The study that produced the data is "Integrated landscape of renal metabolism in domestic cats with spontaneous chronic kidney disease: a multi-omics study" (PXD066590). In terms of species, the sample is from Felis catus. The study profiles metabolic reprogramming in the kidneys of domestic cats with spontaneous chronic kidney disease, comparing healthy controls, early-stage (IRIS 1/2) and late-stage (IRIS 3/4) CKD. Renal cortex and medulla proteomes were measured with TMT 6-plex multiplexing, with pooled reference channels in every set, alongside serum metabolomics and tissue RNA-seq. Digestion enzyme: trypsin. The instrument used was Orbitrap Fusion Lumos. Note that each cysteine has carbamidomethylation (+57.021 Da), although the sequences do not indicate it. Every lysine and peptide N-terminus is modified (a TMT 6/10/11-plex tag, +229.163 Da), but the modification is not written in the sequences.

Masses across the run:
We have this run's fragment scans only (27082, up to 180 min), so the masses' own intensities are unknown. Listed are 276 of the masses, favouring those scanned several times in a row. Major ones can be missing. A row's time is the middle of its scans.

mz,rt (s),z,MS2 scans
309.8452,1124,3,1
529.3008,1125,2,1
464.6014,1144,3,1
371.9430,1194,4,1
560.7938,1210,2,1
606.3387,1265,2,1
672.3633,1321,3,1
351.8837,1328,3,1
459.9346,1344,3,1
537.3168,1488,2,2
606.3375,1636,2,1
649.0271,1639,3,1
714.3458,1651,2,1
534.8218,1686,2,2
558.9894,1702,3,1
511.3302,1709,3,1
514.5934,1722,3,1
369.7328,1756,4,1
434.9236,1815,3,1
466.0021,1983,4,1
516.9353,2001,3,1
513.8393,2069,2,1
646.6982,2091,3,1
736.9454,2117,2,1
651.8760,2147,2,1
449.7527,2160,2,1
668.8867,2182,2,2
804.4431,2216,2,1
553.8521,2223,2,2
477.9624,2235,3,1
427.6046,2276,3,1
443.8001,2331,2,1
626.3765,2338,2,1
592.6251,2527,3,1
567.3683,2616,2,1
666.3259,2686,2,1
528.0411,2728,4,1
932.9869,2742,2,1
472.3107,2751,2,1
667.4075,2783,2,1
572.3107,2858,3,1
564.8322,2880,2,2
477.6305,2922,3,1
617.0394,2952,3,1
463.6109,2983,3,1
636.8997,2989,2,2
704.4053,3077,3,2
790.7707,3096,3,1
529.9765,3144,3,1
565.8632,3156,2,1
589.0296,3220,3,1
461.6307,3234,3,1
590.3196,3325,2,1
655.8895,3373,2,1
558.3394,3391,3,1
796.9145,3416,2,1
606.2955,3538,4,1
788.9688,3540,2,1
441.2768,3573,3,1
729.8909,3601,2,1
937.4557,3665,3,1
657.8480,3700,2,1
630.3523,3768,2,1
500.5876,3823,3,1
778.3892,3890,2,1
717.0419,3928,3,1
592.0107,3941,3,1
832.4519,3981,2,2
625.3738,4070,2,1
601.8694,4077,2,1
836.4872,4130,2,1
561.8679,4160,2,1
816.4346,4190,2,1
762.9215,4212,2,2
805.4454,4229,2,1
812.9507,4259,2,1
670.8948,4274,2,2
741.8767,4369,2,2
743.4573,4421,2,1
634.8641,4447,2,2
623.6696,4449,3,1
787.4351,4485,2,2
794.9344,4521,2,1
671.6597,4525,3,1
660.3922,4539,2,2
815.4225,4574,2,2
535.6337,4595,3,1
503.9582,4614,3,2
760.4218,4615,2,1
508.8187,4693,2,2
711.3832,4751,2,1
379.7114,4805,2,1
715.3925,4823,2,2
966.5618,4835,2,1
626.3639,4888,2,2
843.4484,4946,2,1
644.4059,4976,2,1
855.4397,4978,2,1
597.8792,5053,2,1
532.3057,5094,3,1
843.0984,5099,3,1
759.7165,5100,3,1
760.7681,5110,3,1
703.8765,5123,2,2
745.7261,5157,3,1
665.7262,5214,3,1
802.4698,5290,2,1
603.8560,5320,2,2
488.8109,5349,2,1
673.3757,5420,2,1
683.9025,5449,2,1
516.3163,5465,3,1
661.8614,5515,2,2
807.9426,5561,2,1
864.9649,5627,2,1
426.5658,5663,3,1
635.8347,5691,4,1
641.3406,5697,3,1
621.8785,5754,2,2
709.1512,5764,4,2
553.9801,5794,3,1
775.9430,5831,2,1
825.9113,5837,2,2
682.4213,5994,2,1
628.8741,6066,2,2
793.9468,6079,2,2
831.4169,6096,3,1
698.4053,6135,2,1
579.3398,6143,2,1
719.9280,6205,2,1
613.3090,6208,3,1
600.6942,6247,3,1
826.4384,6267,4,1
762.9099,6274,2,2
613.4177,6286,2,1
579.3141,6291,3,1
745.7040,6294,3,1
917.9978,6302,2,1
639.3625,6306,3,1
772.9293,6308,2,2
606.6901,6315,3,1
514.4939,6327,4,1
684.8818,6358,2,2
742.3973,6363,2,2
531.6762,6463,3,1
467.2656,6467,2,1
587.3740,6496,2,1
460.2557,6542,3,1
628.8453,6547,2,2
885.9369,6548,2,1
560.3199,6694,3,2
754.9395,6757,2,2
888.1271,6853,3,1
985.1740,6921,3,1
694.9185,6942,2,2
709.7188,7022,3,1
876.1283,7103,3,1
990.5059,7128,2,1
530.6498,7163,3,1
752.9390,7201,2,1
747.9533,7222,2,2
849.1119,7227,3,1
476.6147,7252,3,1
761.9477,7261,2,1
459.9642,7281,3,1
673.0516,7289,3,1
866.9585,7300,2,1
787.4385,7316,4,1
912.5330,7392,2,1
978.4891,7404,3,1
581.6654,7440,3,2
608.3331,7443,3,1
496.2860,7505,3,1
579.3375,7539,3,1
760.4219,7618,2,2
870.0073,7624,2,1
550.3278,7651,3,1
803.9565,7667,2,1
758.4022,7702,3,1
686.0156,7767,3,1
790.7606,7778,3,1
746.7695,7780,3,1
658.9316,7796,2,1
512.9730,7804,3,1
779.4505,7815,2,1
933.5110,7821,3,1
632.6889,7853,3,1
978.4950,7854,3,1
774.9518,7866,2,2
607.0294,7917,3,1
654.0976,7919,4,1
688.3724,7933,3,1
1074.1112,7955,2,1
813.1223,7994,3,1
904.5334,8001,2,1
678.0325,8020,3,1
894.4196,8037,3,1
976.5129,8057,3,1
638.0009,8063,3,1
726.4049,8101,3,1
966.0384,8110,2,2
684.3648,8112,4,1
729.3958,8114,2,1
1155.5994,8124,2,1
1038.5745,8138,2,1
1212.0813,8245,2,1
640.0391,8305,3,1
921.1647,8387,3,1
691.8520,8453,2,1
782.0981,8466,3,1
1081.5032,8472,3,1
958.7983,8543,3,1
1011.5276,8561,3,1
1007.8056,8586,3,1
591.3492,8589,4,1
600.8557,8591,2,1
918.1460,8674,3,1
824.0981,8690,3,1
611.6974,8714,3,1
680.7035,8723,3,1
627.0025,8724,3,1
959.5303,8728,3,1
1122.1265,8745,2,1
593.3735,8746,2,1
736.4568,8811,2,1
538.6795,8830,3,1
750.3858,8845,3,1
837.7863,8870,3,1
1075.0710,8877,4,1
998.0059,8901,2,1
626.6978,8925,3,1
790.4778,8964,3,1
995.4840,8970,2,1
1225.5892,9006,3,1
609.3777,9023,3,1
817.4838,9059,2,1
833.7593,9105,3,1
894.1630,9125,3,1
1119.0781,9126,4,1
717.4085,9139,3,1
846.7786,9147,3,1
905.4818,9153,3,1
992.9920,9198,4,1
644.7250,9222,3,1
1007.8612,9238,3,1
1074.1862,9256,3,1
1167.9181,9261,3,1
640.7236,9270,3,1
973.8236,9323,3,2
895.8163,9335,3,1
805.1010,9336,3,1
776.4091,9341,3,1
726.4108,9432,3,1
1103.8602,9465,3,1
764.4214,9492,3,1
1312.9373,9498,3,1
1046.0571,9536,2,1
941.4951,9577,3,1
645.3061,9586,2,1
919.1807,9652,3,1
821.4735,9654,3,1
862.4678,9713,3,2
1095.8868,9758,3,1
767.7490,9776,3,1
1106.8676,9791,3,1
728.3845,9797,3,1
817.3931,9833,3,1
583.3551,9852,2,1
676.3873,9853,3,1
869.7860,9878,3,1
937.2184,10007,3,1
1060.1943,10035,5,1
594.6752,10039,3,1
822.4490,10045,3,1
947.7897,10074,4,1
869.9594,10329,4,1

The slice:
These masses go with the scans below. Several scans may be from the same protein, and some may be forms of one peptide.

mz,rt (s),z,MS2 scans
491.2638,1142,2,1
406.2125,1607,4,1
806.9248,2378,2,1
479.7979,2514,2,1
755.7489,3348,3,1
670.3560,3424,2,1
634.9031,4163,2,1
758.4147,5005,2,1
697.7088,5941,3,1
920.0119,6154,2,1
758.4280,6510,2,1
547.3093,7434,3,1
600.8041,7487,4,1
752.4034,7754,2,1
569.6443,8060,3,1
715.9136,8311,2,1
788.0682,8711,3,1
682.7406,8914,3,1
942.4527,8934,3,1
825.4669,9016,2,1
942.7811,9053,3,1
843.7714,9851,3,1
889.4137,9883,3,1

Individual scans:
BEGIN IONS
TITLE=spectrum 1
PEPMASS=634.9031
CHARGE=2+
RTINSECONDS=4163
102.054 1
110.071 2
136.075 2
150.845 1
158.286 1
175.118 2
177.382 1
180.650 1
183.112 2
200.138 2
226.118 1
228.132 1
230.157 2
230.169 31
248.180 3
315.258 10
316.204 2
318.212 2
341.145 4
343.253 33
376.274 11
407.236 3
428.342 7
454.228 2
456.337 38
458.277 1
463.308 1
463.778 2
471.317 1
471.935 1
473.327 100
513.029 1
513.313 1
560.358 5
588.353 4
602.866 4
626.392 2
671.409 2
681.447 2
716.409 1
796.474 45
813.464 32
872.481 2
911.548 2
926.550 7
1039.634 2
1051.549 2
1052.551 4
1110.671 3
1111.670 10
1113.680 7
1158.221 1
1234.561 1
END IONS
Candidates: {"LLPQDPK": "confident"}
Protein: maleylacetoacetate isomerase (GSTZ1, A0ABI7ZNH4)
Marked peaks:
- y2, 473.327
- b5, 796.474
- b2, 456.337
- b1, 343.253
- y5, 813.464
- intact tag, 230.169
- y1, 376.274
- a1, 315.258
- a2, 428.342
- y6, 926.550
- PQD internal, 341.145
- y3, 588.353
- y5(2+), 407.236
- precursor-NH3(2+), 626.392
- b4, 681.447
- y6(2+), 463.778
- LPQD internal, 454.228
- y4, 716.409
- PQ internal, 226.118

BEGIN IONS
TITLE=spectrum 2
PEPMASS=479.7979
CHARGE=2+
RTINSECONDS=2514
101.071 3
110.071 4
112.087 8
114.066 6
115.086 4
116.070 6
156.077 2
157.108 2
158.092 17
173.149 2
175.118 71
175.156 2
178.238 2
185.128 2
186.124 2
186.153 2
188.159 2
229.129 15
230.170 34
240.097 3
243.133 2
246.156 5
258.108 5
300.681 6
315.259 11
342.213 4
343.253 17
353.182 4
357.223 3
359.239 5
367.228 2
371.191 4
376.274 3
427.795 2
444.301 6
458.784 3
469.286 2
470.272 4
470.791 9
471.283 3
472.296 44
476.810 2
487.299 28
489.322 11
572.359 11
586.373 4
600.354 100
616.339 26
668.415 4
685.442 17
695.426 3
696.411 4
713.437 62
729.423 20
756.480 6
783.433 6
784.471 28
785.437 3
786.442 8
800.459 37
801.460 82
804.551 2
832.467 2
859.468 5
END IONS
Candidates: {"LEGALAR": "possible"}
Protein: hyaluronoglucosaminidase (CEMIP, A0ABI7ZTL9), if the peptide is right
Marked peaks:
- b4, 600.354
- y1, 175.118
- b5, 713.437
- b2, 472.296
- intact tag, 230.170
- b6, 784.471
- y5, 487.299
- y6, 616.339
- y1-NH3, 158.092
- b1, 343.253
- a5, 685.442
- y2-NH3, 229.129
- a1, 315.259
- a4, 572.359
- precursor-H2O(2+), 470.791
- Imm-R-NH3, 112.087
- a2, 444.301
- a6, 756.480
- y2, 246.156
- EGA internal, 258.108
- y3, 359.239
- y3-NH3, 342.213
- y5-NH3, 470.272
- EGAL internal, 371.191
- EGA-H2O internal, 240.097
- precursor-NH3(2+), 471.283
- b5-H2O, 695.426
- y1-H2O, 157.108
- AL internal, 185.128

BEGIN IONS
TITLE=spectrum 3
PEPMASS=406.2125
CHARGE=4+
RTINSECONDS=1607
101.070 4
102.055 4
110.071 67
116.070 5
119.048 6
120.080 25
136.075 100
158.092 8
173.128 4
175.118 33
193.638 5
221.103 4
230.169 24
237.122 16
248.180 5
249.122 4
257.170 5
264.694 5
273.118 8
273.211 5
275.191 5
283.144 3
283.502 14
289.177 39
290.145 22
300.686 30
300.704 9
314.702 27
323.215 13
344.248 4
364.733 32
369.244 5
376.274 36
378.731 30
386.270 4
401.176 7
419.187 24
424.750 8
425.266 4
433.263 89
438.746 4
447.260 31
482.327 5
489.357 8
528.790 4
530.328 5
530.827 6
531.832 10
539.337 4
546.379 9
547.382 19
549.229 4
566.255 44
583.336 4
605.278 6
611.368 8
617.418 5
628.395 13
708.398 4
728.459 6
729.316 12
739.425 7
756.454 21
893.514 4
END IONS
Candidates: {"RIEQHYFEDR": "confident"}
Protein: Metaxin 2 (MTX2, A0ABI7Z5L4)
Marked peaks:
- Imm-Y, 136.075
- Imm-H, 110.071
- y4, 566.255
- y1, 175.118
- b5(2+), 447.260
- b4(2+), 378.731
- b3(2+), 314.702
- Imm-F, 120.080
- y3, 419.187
- intact tag, 230.169
- y2, 290.145
- b4, 756.454
- b3, 628.395
- y5, 729.316
- y1-NH3, 158.092
- y2-NH3, 273.118
- b3-NH3, 611.368
- b4-NH3, 739.425
- y3-H2O, 401.176
- a4, 728.459
- b2-NH3, 482.327
- b1(2+), 193.638
- y4-NH3, 549.229
- b5, 893.514
- Imm-E, 102.055
- Imm-Q, 101.070
- b6(2+), 528.790
- b5-NH3(2+), 438.746
- b1, 386.270

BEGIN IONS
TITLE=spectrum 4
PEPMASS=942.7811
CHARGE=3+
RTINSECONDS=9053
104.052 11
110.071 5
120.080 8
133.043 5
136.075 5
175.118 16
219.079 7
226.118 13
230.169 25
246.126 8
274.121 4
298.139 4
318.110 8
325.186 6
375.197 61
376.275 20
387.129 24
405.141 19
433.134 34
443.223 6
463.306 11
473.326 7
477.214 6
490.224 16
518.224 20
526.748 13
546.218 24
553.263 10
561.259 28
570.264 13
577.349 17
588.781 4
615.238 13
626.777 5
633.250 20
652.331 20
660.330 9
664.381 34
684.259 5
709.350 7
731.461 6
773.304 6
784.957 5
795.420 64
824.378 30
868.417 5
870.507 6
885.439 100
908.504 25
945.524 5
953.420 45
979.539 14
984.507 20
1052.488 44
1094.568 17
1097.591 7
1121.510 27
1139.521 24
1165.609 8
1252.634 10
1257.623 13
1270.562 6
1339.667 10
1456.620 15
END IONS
Candidates: {"YCVGDEVSMADLCLVPQVAN(+0.98)AER": "confident"}
Protein: maleylacetoacetate isomerase (GSTZ1, A0ABI7ZNH4)
Marked peaks:
- y8, 885.439
- y3, 375.197
- b6, 953.420
- b7, 1052.488
- b5, 824.378
- y5, 561.259
- b8-H2O, 1121.510
- intact tag, 230.169
- b8, 1139.521
- y9, 984.507
- b3, 652.331
- SMAD internal, 405.141
- y1, 175.118
- y4, 490.224
- b11, 1456.620
- y11, 1257.623
- PQ internal, 226.118
- Imm-M, 104.052
- b2, 553.263
- y6, 660.330
- LC-CO internal, 246.126
- MAD internal, 318.110
- y10, 1097.591
- SM internal, 219.079
- b4, 709.350
- VPQ internal, 325.186
- b9, 1270.562
- y8(2+), 443.223
- Imm-Y, 136.075
- y8-NH3, 868.417
- Imm-C(cam), 133.043
- LC internal, 274.121

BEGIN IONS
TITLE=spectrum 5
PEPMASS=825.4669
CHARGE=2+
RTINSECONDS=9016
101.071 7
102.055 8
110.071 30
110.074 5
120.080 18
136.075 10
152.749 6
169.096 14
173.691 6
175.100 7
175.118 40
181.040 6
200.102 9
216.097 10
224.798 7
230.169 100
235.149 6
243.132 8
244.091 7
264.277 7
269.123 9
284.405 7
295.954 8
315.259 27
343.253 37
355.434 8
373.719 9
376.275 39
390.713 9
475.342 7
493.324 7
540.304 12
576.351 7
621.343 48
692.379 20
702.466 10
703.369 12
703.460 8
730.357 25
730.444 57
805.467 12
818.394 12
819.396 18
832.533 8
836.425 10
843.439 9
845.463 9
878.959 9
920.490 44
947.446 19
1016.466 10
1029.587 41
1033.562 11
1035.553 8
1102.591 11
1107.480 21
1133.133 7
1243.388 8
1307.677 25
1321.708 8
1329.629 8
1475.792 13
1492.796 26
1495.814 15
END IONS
Candidates: {"IYDALDISLIER": "confident"}
Protein: Arginine--tRNA ligase, cytoplasmic (WWC1, A0ABI7YVE8)
Marked peaks:
- intact tag, 230.169
- y6, 730.444
- b3, 621.343
- b6, 920.490
- y9, 1029.587
- y1, 175.118
- b1, 343.253
- a1, 315.259
- y11, 1307.677
- b4, 692.379
- b5, 805.467
- b8-H2O, 1102.591
- b7, 1033.562
- Imm-Y, 136.075
- y7, 845.463
- Imm-E, 102.055

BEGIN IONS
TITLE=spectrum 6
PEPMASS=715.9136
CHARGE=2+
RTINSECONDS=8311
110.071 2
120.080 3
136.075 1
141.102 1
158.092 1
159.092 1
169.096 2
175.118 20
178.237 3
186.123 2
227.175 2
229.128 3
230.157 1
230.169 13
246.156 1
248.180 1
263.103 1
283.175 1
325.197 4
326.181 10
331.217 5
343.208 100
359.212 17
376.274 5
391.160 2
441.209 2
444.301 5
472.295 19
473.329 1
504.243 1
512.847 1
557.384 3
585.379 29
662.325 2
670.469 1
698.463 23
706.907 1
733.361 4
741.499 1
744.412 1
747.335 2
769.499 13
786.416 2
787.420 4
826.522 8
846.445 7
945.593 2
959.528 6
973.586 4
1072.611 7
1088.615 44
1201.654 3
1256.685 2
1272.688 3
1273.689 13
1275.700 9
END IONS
Candidates: {"ELLLAGFDPAR": "confident"}
Protein: Solute carrier family 26 member 1 (SLC26A1, A0ABI7VVQ9)
Marked peaks:
- y3, 343.208
- b8, 1088.615
- b3, 585.379
- b4, 698.463
- y1, 175.118
- b2, 472.295
- b1, 359.212
- b5, 769.499
- intact tag, 230.169
- y3-NH3, 326.181
- b6, 826.522
- y10, 1072.611
- y8, 846.445
- y9, 959.528
- a1, 331.217
- a2, 444.301
- y3-H2O, 325.197
- y7, 733.361
- b7, 973.586
- a3, 557.384
- Imm-F, 120.080
- y2-NH3, 229.128
- PA internal, 169.096
- a7, 945.593
- y4-NH3, 441.209
- y6, 662.325
- AGFD internal, 391.160
- LL internal, 227.175
- precursor-H2O(2+), 706.907
- y1-NH3, 158.092
- a4, 670.469
- PA-CO internal, 141.102
- y2, 246.156
- a5, 741.499
- FD internal, 263.103

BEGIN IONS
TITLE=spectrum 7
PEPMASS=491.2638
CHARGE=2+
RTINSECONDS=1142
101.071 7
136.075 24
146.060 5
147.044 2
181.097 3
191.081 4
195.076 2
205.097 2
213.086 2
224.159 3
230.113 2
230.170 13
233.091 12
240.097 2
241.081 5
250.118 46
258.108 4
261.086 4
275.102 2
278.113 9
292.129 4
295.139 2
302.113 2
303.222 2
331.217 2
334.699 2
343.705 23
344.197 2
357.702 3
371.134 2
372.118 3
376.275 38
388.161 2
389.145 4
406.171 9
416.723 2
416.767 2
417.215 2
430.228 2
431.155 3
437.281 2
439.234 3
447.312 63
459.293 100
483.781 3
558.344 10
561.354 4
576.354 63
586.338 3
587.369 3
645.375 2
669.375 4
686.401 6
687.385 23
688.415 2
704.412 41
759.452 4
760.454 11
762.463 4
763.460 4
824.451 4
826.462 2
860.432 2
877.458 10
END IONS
Candidates: unidentified

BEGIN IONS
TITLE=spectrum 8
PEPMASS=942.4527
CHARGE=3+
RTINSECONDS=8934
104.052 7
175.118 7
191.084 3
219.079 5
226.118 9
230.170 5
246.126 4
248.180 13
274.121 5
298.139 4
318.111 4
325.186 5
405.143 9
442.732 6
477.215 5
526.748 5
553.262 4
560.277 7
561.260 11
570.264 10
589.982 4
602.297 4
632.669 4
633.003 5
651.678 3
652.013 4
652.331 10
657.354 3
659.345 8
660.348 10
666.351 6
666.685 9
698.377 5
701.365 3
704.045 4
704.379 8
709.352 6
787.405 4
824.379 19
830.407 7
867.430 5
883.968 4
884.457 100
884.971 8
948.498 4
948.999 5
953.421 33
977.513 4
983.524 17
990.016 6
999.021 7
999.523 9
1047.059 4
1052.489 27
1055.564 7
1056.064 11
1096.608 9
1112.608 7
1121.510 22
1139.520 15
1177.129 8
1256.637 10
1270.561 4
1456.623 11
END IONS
Compared with scan 4, the neutral mass is about 0.99 Da lighter. Recurring here: scan 4's b4, b5, b6, b7, b8, b9, b11 and y1. Moved by the same mass, divided by the ion's charge: that scan's y5 to 560.277, y6 to 659.345, y8 to 884.457, y8(2+) to 442.732, y9 to 983.524.
Candidates: {"YCVGDEVSMADLCLVPQVANAER": "confident"}
Protein: maleylacetoacetate isomerase (GSTZ1, A0ABI7ZNH4)
Marked peaks:
- y8, 884.457
- b6, 953.421
- b7, 1052.489
- b8-H2O, 1121.510
- b5, 824.379
- y9, 983.524
- b8, 1139.520
- b11, 1456.623
- y11, 1256.637
- b3, 652.331
- PQ internal, 226.118
- y10, 1096.608
- SMAD internal, 405.143
- y6, 659.345
- y1, 175.118
- Imm-M, 104.052
- y5, 560.277
- b4, 709.352
- y8(2+), 442.732
- y8-NH3, 867.430
- VPQ internal, 325.186
- LC internal, 274.121
- intact tag, 230.170
- SM internal, 219.079
- b2, 553.262
- b9, 1270.561
- LC-CO internal, 246.126
- MAD internal, 318.111
- y7, 787.405
- SM-CO internal, 191.084

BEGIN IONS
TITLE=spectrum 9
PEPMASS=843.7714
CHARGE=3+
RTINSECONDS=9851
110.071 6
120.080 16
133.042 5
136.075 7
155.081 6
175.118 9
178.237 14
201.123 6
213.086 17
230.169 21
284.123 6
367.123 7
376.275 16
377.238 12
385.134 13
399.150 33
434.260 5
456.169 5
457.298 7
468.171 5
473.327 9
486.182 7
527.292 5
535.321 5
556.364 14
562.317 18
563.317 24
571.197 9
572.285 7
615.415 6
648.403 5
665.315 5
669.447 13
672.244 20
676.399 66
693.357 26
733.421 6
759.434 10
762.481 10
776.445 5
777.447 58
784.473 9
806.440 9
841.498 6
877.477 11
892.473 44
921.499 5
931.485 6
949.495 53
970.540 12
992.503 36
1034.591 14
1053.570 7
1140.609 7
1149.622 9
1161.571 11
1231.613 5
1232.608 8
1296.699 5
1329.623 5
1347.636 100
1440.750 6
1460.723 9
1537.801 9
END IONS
Candidates: {"GFQMLADPGSFDSNAFTLLLR": "confident"}
Protein: COMM domain-containing protein 3 (NFE2L3, A0ABI7YEE0)
Marked peaks:
- b7, 992.503
- b4, 693.357
- intact tag, 230.169
- b3, 562.317
- Imm-F, 120.080
- y9, 1034.591
- b6, 877.477
- y6, 762.481
- y14, 1537.801
- y10, 1149.622
- y1, 175.118
- b5, 806.440
- y5, 615.415
- ADP internal, 284.123
- y13, 1440.750
- b2, 434.260
- y11, 1296.699

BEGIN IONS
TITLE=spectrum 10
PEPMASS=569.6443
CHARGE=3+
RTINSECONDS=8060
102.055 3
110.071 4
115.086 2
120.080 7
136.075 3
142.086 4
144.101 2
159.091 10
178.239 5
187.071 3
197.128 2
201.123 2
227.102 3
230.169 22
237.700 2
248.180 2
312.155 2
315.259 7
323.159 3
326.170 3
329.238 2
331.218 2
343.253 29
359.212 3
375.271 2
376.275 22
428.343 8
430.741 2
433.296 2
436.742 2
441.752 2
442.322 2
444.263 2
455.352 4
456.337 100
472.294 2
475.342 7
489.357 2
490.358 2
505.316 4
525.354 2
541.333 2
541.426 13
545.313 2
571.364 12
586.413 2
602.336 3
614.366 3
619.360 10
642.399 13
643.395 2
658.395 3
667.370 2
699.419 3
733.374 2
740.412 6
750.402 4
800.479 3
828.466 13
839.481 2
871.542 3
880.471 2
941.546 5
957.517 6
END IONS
Candidates: {"ILDAWEMNEK": "confident"}
Protein: Protein phosphatase 6 regulatory subunit 3 (PPP6R3, A0ABI8APV4)
Marked peaks:
- b2, 456.337
- b1, 343.253
- y1, 376.275
- intact tag, 230.169
- b4, 642.399
- b3, 571.364
- y3, 619.360
- Imm-W, 159.091
- a2, 428.343
- a1, 315.259
- b6, 957.517
- y4, 750.402
- y2, 505.316
- Imm-E, 102.055
- y3-NH3, 602.336
- DA internal, 187.071
- y4-NH3, 733.374

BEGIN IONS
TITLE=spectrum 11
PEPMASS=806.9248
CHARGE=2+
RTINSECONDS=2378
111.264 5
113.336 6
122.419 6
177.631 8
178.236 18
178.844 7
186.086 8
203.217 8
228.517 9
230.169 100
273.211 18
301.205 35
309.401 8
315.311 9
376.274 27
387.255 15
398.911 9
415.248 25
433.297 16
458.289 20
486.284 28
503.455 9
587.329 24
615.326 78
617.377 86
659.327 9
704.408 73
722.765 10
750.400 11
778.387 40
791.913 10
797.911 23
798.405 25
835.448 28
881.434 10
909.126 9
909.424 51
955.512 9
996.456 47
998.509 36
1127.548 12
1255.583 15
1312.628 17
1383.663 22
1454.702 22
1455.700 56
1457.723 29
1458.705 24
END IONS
Candidates: {"ANAEYMSPSGK": "confident"}
Protein: Metaxin 2 (MTX2, A0ABI7Z5L4)
Marked peaks:
- intact tag, 230.169
- y4, 617.377
- b4, 615.326
- y5, 704.408
- b6, 909.424
- b7, 996.456
- b5, 778.387
- y7, 998.509
- b1, 301.205
- b3, 486.284
- y6, 835.448
- y1, 376.274
- precursor-NH3(2+), 798.405
- b2, 415.248
- a4, 587.329
- precursor-H2O(2+), 797.911
- a3, 458.289
- a1, 273.211
- y10, 1312.628
- y2, 433.297
- a2, 387.255
- y8, 1127.548
- a6, 881.434
- NA internal, 186.086

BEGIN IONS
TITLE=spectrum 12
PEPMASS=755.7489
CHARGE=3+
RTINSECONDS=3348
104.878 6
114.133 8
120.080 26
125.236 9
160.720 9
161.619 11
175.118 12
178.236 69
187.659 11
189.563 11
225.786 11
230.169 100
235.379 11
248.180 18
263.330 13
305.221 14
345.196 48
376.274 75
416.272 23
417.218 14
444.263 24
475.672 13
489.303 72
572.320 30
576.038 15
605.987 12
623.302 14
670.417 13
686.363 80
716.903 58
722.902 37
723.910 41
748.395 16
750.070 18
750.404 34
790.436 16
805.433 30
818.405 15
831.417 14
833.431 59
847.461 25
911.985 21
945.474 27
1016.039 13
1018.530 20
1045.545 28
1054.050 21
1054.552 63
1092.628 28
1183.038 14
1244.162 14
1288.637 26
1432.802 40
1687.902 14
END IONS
Candidates: {"DVQNFPAATDEKDK": "confident"}
Protein: Diaphanous related formin 1 (DIAPH1, A0ABI8AE15)
Marked peaks:
- intact tag, 230.169
- b4, 686.363
- y1, 376.274
- y4(2+), 489.303
- b8-H2O, 1054.552
- b5, 833.431
- y9(2+), 716.903
- b1, 345.196
- y9, 1432.802
- precursor-NH3(3+)+i, 750.404
- b3, 572.320
- a5, 805.433
- y5, 1092.628
- b13(2+), 945.474
- Imm-F, 120.080
- b10, 1288.637
- y11(2+), 847.461
- b2, 444.263
- a2, 416.272
- precursor-NH3(3+), 750.070
- y10(2+), 790.436

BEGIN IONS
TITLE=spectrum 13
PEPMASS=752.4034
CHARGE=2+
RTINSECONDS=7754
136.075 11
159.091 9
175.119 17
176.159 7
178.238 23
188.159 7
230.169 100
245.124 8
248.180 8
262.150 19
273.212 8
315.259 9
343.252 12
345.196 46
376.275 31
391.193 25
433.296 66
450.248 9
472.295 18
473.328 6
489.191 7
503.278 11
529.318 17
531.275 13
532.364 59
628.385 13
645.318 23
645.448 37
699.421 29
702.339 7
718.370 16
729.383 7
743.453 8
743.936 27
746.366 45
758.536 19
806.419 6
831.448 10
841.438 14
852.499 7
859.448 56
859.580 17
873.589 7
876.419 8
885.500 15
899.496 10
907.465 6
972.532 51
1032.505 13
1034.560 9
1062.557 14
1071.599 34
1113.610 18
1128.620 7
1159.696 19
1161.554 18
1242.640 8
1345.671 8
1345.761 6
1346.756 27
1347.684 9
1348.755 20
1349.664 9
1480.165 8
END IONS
Candidates: {"LEGVAWLDESR": "confident"}
Protein: IRF tryptophan pentad repeat domain-containing protein (IRF3, A0ABI7ZN67)
Marked peaks:
- intact tag, 230.169
- b5, 699.421
- y3, 391.193
- y2, 262.150
- b8, 1113.610
- y10, 1161.554
- b2, 472.295
- y1, 175.119
- b3, 529.318
- b6, 885.500
- y9, 1032.505
- b4, 628.385
- b1, 343.252
- Imm-W, 159.091
- a1, 315.259
- y7, 876.419
- y2-NH3, 245.124
- y4-NH3, 489.191
Probably co-isolated: DWNTLIVGK, charge 2, m/z 752.45; its peaks: y1 376.275, y2 433.296, b2 531.275, y3 532.364, b3 645.318, y4 645.448, b4 746.366, y5 758.536, b5 859.448, y6 859.580, b6 972.532, b7 1071.599, b8 1128.620, y8 1159.696

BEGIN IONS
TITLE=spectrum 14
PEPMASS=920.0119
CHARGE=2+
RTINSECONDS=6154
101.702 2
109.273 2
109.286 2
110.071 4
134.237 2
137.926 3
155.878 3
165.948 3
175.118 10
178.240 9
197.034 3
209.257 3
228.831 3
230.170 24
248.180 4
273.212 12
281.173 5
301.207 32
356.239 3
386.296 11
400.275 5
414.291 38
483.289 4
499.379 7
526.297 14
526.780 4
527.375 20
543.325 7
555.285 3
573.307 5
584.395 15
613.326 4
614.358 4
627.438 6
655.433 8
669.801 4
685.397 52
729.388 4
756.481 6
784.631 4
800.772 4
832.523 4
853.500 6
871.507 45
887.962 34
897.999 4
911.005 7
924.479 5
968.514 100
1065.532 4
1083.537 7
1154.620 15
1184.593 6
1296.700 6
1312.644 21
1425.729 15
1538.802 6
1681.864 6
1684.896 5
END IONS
Candidates: {"ALIGATDPADAAPGTIR": "confident"}
Protein: nucleoside-diphosphate kinase (A0ABI7WED9)
Marked peaks:
- y10, 968.514
- y7, 685.397
- b7, 871.507
- b2, 414.291
- b1, 301.207
- intact tag, 230.170
- y14, 1312.644
- b3, 527.375
- y15, 1425.729
- b4, 584.395
- b10, 1154.620
- y5-NH3, 526.297
- a1, 273.212
- a2, 386.296
- y1, 175.118
- b5, 655.433
- a3, 499.379
- y5, 543.325
- y11, 1083.537
- precursor-H2O(2+), 911.005
- y12, 1184.593
- b6, 756.481
- b7-H2O, 853.500
- b12, 1296.700
- a5, 627.438
- y16, 1538.802
- y11-H2O, 1065.532
- y6, 614.358

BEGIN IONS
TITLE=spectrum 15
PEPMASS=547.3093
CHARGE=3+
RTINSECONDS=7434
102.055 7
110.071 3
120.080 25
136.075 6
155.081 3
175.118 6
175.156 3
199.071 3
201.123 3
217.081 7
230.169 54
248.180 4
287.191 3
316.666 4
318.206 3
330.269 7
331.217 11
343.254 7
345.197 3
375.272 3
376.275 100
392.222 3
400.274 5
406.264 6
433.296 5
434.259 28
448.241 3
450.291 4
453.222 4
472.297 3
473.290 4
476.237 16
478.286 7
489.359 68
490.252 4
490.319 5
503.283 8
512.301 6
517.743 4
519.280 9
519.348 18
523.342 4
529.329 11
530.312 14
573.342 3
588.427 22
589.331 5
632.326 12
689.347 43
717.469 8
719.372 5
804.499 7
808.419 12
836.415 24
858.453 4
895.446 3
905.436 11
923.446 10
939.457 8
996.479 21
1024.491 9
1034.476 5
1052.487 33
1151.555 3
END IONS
Candidates: {"LCEGFSEVLK": "confident"}
Protein: CHCH domain-containing protein (CHCHD2, A0ABI7XXQ6)
Marked peaks:
- y1, 376.275
- y2, 489.359
- intact tag, 230.169
- b4, 689.347
- b7, 1052.487
- Imm-F, 120.080
- b5, 836.415
- y3, 588.427
- b3, 632.326
- a5, 808.419
- b6-H2O, 905.436
- b6, 923.446
- a7, 1024.491
- y4, 717.469
- b2, 503.283
- y5, 804.499
- b1, 343.254
- SE internal, 217.081
- Imm-E, 102.055
- b7-H2O, 1034.476
- b8, 1151.555
- SE-H2O internal, 199.071
- a6, 895.446

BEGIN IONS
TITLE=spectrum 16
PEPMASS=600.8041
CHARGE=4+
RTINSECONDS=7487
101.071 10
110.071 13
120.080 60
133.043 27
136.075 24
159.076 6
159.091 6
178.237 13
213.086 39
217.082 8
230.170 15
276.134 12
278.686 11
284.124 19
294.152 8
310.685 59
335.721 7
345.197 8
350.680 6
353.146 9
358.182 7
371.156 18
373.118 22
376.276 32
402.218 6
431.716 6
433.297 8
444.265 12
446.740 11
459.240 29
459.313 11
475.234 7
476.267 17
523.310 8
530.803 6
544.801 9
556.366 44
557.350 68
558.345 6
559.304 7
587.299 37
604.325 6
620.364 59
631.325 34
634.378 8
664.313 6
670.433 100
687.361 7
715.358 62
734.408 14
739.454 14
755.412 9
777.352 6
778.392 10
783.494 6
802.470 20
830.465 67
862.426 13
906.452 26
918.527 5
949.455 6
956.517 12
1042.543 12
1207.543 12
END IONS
Candidates: {"DGGQQFSEEFQALNPM(+15.99)K": "confident"}
Protein: maleylacetoacetate isomerase (GSTZ1, A0ABI7ZNH4)
Marked peaks:
- y5-NH3, 830.465
- b5, 715.358
- Imm-F, 120.080
- y3, 620.364
- y3(2+), 310.685
- y3-CH4SO, 556.366
- b4, 587.299
- y1, 376.276
- b3, 459.240
- intact tag, 230.170
- y4, 734.408
- b6, 862.426
- b9, 1207.543
- y2-CH4SO, 459.313
- y3-CH4SO(2+), 278.686
- Imm-Q, 101.071
- y2, 523.310
- b1, 345.197
- a5, 687.361
- a4, 559.304
- b2, 402.218
- b7, 949.455
- y5-CH4SO, 783.494
- y6, 918.527

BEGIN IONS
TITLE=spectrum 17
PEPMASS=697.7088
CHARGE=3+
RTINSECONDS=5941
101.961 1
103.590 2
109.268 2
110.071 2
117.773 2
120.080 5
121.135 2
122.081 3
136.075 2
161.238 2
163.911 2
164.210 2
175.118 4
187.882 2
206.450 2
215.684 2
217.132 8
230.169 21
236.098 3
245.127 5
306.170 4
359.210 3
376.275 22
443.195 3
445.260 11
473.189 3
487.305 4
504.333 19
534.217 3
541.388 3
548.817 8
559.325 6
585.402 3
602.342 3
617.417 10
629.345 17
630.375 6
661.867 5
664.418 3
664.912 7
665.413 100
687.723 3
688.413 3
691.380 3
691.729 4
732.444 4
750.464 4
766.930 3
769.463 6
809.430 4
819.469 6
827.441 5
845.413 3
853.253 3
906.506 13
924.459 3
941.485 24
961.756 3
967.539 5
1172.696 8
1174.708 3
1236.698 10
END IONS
Candidates: {"TNPSPTNPFSSDLQK": "confident"}
Protein: Protein numb homolog (NUMB, A0ABI7ZKK3)
Marked peaks:
- b7, 941.485
- y1, 376.275
- intact tag, 230.169
- y2, 504.333
- b4, 629.345
- y6, 906.506
- b2, 445.260
- y3, 617.417
- y5, 819.469
- b6, 827.441
- Imm-F, 120.080
- y4, 732.444
- b6-H2O, 809.430
- y2-NH3, 487.305
- PFSSD internal, 534.217
- b7-NH3, 924.459

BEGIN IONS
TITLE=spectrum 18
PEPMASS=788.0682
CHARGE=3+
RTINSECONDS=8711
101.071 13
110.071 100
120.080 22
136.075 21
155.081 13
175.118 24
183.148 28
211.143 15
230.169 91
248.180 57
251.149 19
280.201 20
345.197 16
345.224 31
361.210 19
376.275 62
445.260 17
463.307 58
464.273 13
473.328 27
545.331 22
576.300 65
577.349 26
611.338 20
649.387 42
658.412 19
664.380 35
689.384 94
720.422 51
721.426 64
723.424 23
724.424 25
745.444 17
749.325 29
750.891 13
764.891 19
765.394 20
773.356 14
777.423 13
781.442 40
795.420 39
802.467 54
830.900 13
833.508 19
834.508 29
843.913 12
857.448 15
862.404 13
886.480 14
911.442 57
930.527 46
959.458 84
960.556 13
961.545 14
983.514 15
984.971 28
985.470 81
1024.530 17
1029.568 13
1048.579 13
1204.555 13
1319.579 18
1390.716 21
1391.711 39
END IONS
Candidates: {"TNMLLQLDGSTPICEDIGR": "confident"}
Protein: Mitochondrial-processing peptidase subunit beta (PMPCB, A0ABI7XW46)
Marked peaks:
- b4, 689.384
- intact tag, 230.169
- y8, 959.458
- b3, 576.300
- b5, 802.467
- b6, 930.527
- y3, 345.224
- y6, 749.325
- y1, 175.118
- y12, 1319.579
- b2, 445.260
- y11, 1204.555
- y7, 862.404
- Imm-Q, 101.071
Probably co-isolated: MIALSVDSVEDHLAWSK, charge 3, m/z 787.10; its peaks: y1 376.275, y2 463.307, b3 545.331, y3 649.387, b4 658.412, y4 720.422, b5 745.444, y5 833.508

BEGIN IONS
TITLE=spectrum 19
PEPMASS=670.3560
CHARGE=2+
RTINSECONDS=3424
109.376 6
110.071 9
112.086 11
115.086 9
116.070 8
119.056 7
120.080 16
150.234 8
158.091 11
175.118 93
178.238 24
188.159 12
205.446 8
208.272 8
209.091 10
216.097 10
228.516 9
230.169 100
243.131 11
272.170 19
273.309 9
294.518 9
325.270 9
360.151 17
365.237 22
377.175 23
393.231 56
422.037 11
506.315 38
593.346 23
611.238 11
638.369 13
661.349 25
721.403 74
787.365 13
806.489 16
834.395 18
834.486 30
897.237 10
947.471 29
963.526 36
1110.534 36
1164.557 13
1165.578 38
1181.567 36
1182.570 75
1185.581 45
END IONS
Candidates: {"YLSQIESDR": "confident"}
Protein: hexokinase (HK1, A0ABI7Y7U3)
Marked peaks:
- intact tag, 230.169
- y1, 175.118
- b4, 721.403
- b1, 393.231
- b8, 1165.578
- b2, 506.315
- b6, 963.526
- b5, 834.486
- y8, 947.471
- precursor-H2O(2+), 661.349
- y3, 377.175
- b3, 593.346
- a1, 365.237
- y7, 834.395
- y3-NH3, 360.151
- a5, 806.489
- Imm-R-NH3, 112.086
- IE internal, 243.131
- y1-NH3, 158.091
- SQ internal, 216.097

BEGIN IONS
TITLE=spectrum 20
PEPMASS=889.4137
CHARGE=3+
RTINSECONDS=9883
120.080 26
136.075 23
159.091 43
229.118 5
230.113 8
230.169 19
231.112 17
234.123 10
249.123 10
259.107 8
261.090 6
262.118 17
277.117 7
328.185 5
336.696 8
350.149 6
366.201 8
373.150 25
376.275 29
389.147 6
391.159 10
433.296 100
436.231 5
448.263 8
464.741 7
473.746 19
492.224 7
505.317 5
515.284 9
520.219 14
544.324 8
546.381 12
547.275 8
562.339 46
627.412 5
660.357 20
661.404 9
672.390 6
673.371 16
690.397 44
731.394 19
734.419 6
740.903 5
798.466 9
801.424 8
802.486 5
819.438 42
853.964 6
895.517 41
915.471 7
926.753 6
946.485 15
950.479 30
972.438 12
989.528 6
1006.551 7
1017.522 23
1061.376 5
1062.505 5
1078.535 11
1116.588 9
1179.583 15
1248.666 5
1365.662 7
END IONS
Candidates: not identified

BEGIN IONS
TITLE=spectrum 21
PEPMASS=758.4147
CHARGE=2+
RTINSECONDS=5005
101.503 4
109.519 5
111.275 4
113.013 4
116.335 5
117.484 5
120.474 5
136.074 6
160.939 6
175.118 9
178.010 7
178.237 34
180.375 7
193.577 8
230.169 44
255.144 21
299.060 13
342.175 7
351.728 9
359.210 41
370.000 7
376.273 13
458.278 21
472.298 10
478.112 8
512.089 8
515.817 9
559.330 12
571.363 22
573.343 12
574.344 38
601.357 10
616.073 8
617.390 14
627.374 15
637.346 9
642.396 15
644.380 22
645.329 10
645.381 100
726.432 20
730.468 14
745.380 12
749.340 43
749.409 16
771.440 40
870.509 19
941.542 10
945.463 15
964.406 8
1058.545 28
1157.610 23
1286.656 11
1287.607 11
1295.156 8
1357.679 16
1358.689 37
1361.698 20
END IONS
Candidates: {"EVLAEVASESPR": "confident"}
Protein: Na(+)/H(+) exchange regulatory cofactor NHE-RF (SLC9A3R1, A0ABI8AF27)
Marked peaks:
- intact tag, 230.169
- b1, 359.210
- b5, 771.440
- y10, 1058.545
- b9, 1157.610
- b3, 571.363
- y2-NH3, 255.144
- b2, 458.278
- b6, 870.509
- precursor-H2O(2+), 749.409
- b4, 642.396
- y9, 945.463
- y7, 745.380
- b7, 941.542
- y1, 175.118
- y3-NH3, 342.175

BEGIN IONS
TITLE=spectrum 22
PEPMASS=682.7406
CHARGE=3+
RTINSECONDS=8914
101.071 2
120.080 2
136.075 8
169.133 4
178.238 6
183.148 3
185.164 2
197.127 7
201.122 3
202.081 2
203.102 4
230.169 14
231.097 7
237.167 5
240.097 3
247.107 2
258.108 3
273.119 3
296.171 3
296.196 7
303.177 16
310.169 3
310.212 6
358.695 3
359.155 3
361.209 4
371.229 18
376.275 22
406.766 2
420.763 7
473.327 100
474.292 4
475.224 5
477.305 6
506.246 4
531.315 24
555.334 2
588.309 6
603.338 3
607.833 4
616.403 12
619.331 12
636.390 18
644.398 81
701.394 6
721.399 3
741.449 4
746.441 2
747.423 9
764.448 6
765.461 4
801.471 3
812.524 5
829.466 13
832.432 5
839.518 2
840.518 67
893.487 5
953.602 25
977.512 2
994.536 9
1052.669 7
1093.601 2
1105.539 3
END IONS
Candidates: {"MLGIPVIVTEQYPK": "confident"}
Protein: Isochorismatase domain-containing protein 1 (ISOC1, A0ABI7Y884)
Marked peaks:
- y2, 473.327
- b4, 644.398
- b6, 840.518
- b7, 953.602
- b3, 531.315
- y1, 376.275
- y3, 636.390
- intact tag, 230.169
- a4, 616.403
- y6, 994.536
- y4-NH3, 747.423
- Imm-Y, 136.075
- TE internal, 231.097
- b8, 1052.669
- PV internal, 197.127
- y4, 764.448
- IPV internal, 310.212
- y5, 893.487
- a6, 812.524
- y2(2+), 237.167
- b1, 361.209
- PV-CO internal, 169.133
- TE-CO internal, 203.102
- b5, 741.449
- b2, 474.292
- TEQ internal, 359.155
- VT internal, 201.122
- EQ-H2O internal, 240.097
- EQ internal, 258.108
- Imm-Q, 101.071
- y7, 1093.601
- y6-NH3, 977.512
- y4-H2O, 746.441
Probably co-isolated: MELPIISNAM(+15.99)LIGDQR, charge 3, m/z 682.70; its peaks: y2 303.177, y4 475.224, y5 588.309, b3 603.338, y6 701.394

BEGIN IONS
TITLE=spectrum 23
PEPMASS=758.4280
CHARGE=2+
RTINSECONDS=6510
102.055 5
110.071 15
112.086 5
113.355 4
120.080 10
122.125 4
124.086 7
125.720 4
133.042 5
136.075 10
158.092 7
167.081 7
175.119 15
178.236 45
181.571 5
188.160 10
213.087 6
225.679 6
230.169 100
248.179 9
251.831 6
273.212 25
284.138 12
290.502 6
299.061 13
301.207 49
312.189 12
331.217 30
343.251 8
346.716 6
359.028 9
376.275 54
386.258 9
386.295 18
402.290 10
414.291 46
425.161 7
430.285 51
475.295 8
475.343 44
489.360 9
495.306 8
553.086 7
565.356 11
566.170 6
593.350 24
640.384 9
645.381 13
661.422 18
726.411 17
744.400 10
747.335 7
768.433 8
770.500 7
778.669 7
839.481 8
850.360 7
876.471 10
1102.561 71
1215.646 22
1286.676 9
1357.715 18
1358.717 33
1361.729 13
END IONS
Candidates: {"ALPEQAFQGLGR": "confident"}
Protein: Insulin like growth factor binding protein acid labile subunit (IGFALS, A0ABI7WBJ0)
Marked peaks:
- intact tag, 230.169
- y10, 1102.561
- b1, 301.207
- b2, 414.291
- a1, 273.212
- y11, 1215.646
- a2, 386.295
- y1, 175.119
- y8, 876.471
- Imm-F, 120.080
- b4, 640.384
- b6, 839.481
- y1-NH3, 158.092
- Imm-R-NH3, 112.086
- Imm-E, 102.055

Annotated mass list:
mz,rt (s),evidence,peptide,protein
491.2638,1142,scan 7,unlabelled,-
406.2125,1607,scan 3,RIEQHYFEDR,MTX2
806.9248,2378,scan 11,ANAEYMSPSGK,MTX2
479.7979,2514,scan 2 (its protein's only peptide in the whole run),LEGALAR (uncertain),"CEMIP, if the peptide is right (rests on one peptide)"
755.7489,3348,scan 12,DVQNFPAATDEKDK,DIAPH1
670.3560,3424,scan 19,YLSQIESDR,HK1
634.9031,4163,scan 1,LLPQDPK,GSTZ1
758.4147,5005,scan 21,EVLAEVASESPR,SLC9A3R1
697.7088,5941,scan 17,TNPSPTNPFSSDLQK,NUMB
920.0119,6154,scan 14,ALIGATDPADAAPGTIR,nucleoside-diphosphate kinase (A0ABI7WED9)
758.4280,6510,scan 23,ALPEQAFQGLGR,IGFALS
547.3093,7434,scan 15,LCEGFSEVLK,CHCHD2
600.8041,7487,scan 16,DGGQQFSEEFQALNPM(+15.99)K,GSTZ1
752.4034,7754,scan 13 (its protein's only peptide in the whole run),LEGVAWLDESR,IRF3 (rests on one peptide)
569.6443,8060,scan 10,ILDAWEMNEK,PPP6R3
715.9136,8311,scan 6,ELLLAGFDPAR,SLC26A1
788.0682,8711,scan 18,TNMLLQLDGSTPICEDIGR,PMPCB
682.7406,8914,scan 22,MLGIPVIVTEQYPK,ISOC1
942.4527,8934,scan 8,YCVGDEVSMADLCLVPQVANAER,GSTZ1
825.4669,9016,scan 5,IYDALDISLIER,WWC1
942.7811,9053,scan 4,YCVGDEVSMADLCLVPQVAN(+0.98)AER,GSTZ1
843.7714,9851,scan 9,GFQMLADPGSFDSNAFTLLLR,NFE2L3
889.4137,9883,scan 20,unlabelled,-

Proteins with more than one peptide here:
- Scans 1, 4, 8 and 16: 3 peptides of maleylacetoacetate isomerase (GSTZ1, A0ABI7ZNH4). These scans cover residues 42-58, 89-95 and 154-176 of its 217 residues.
- Scans 3 and 11: 2 peptides of Metaxin 2 (MTX2, A0ABI7Z5L4). These scans cover residues 79-89 and 266-275 of its 285 residues.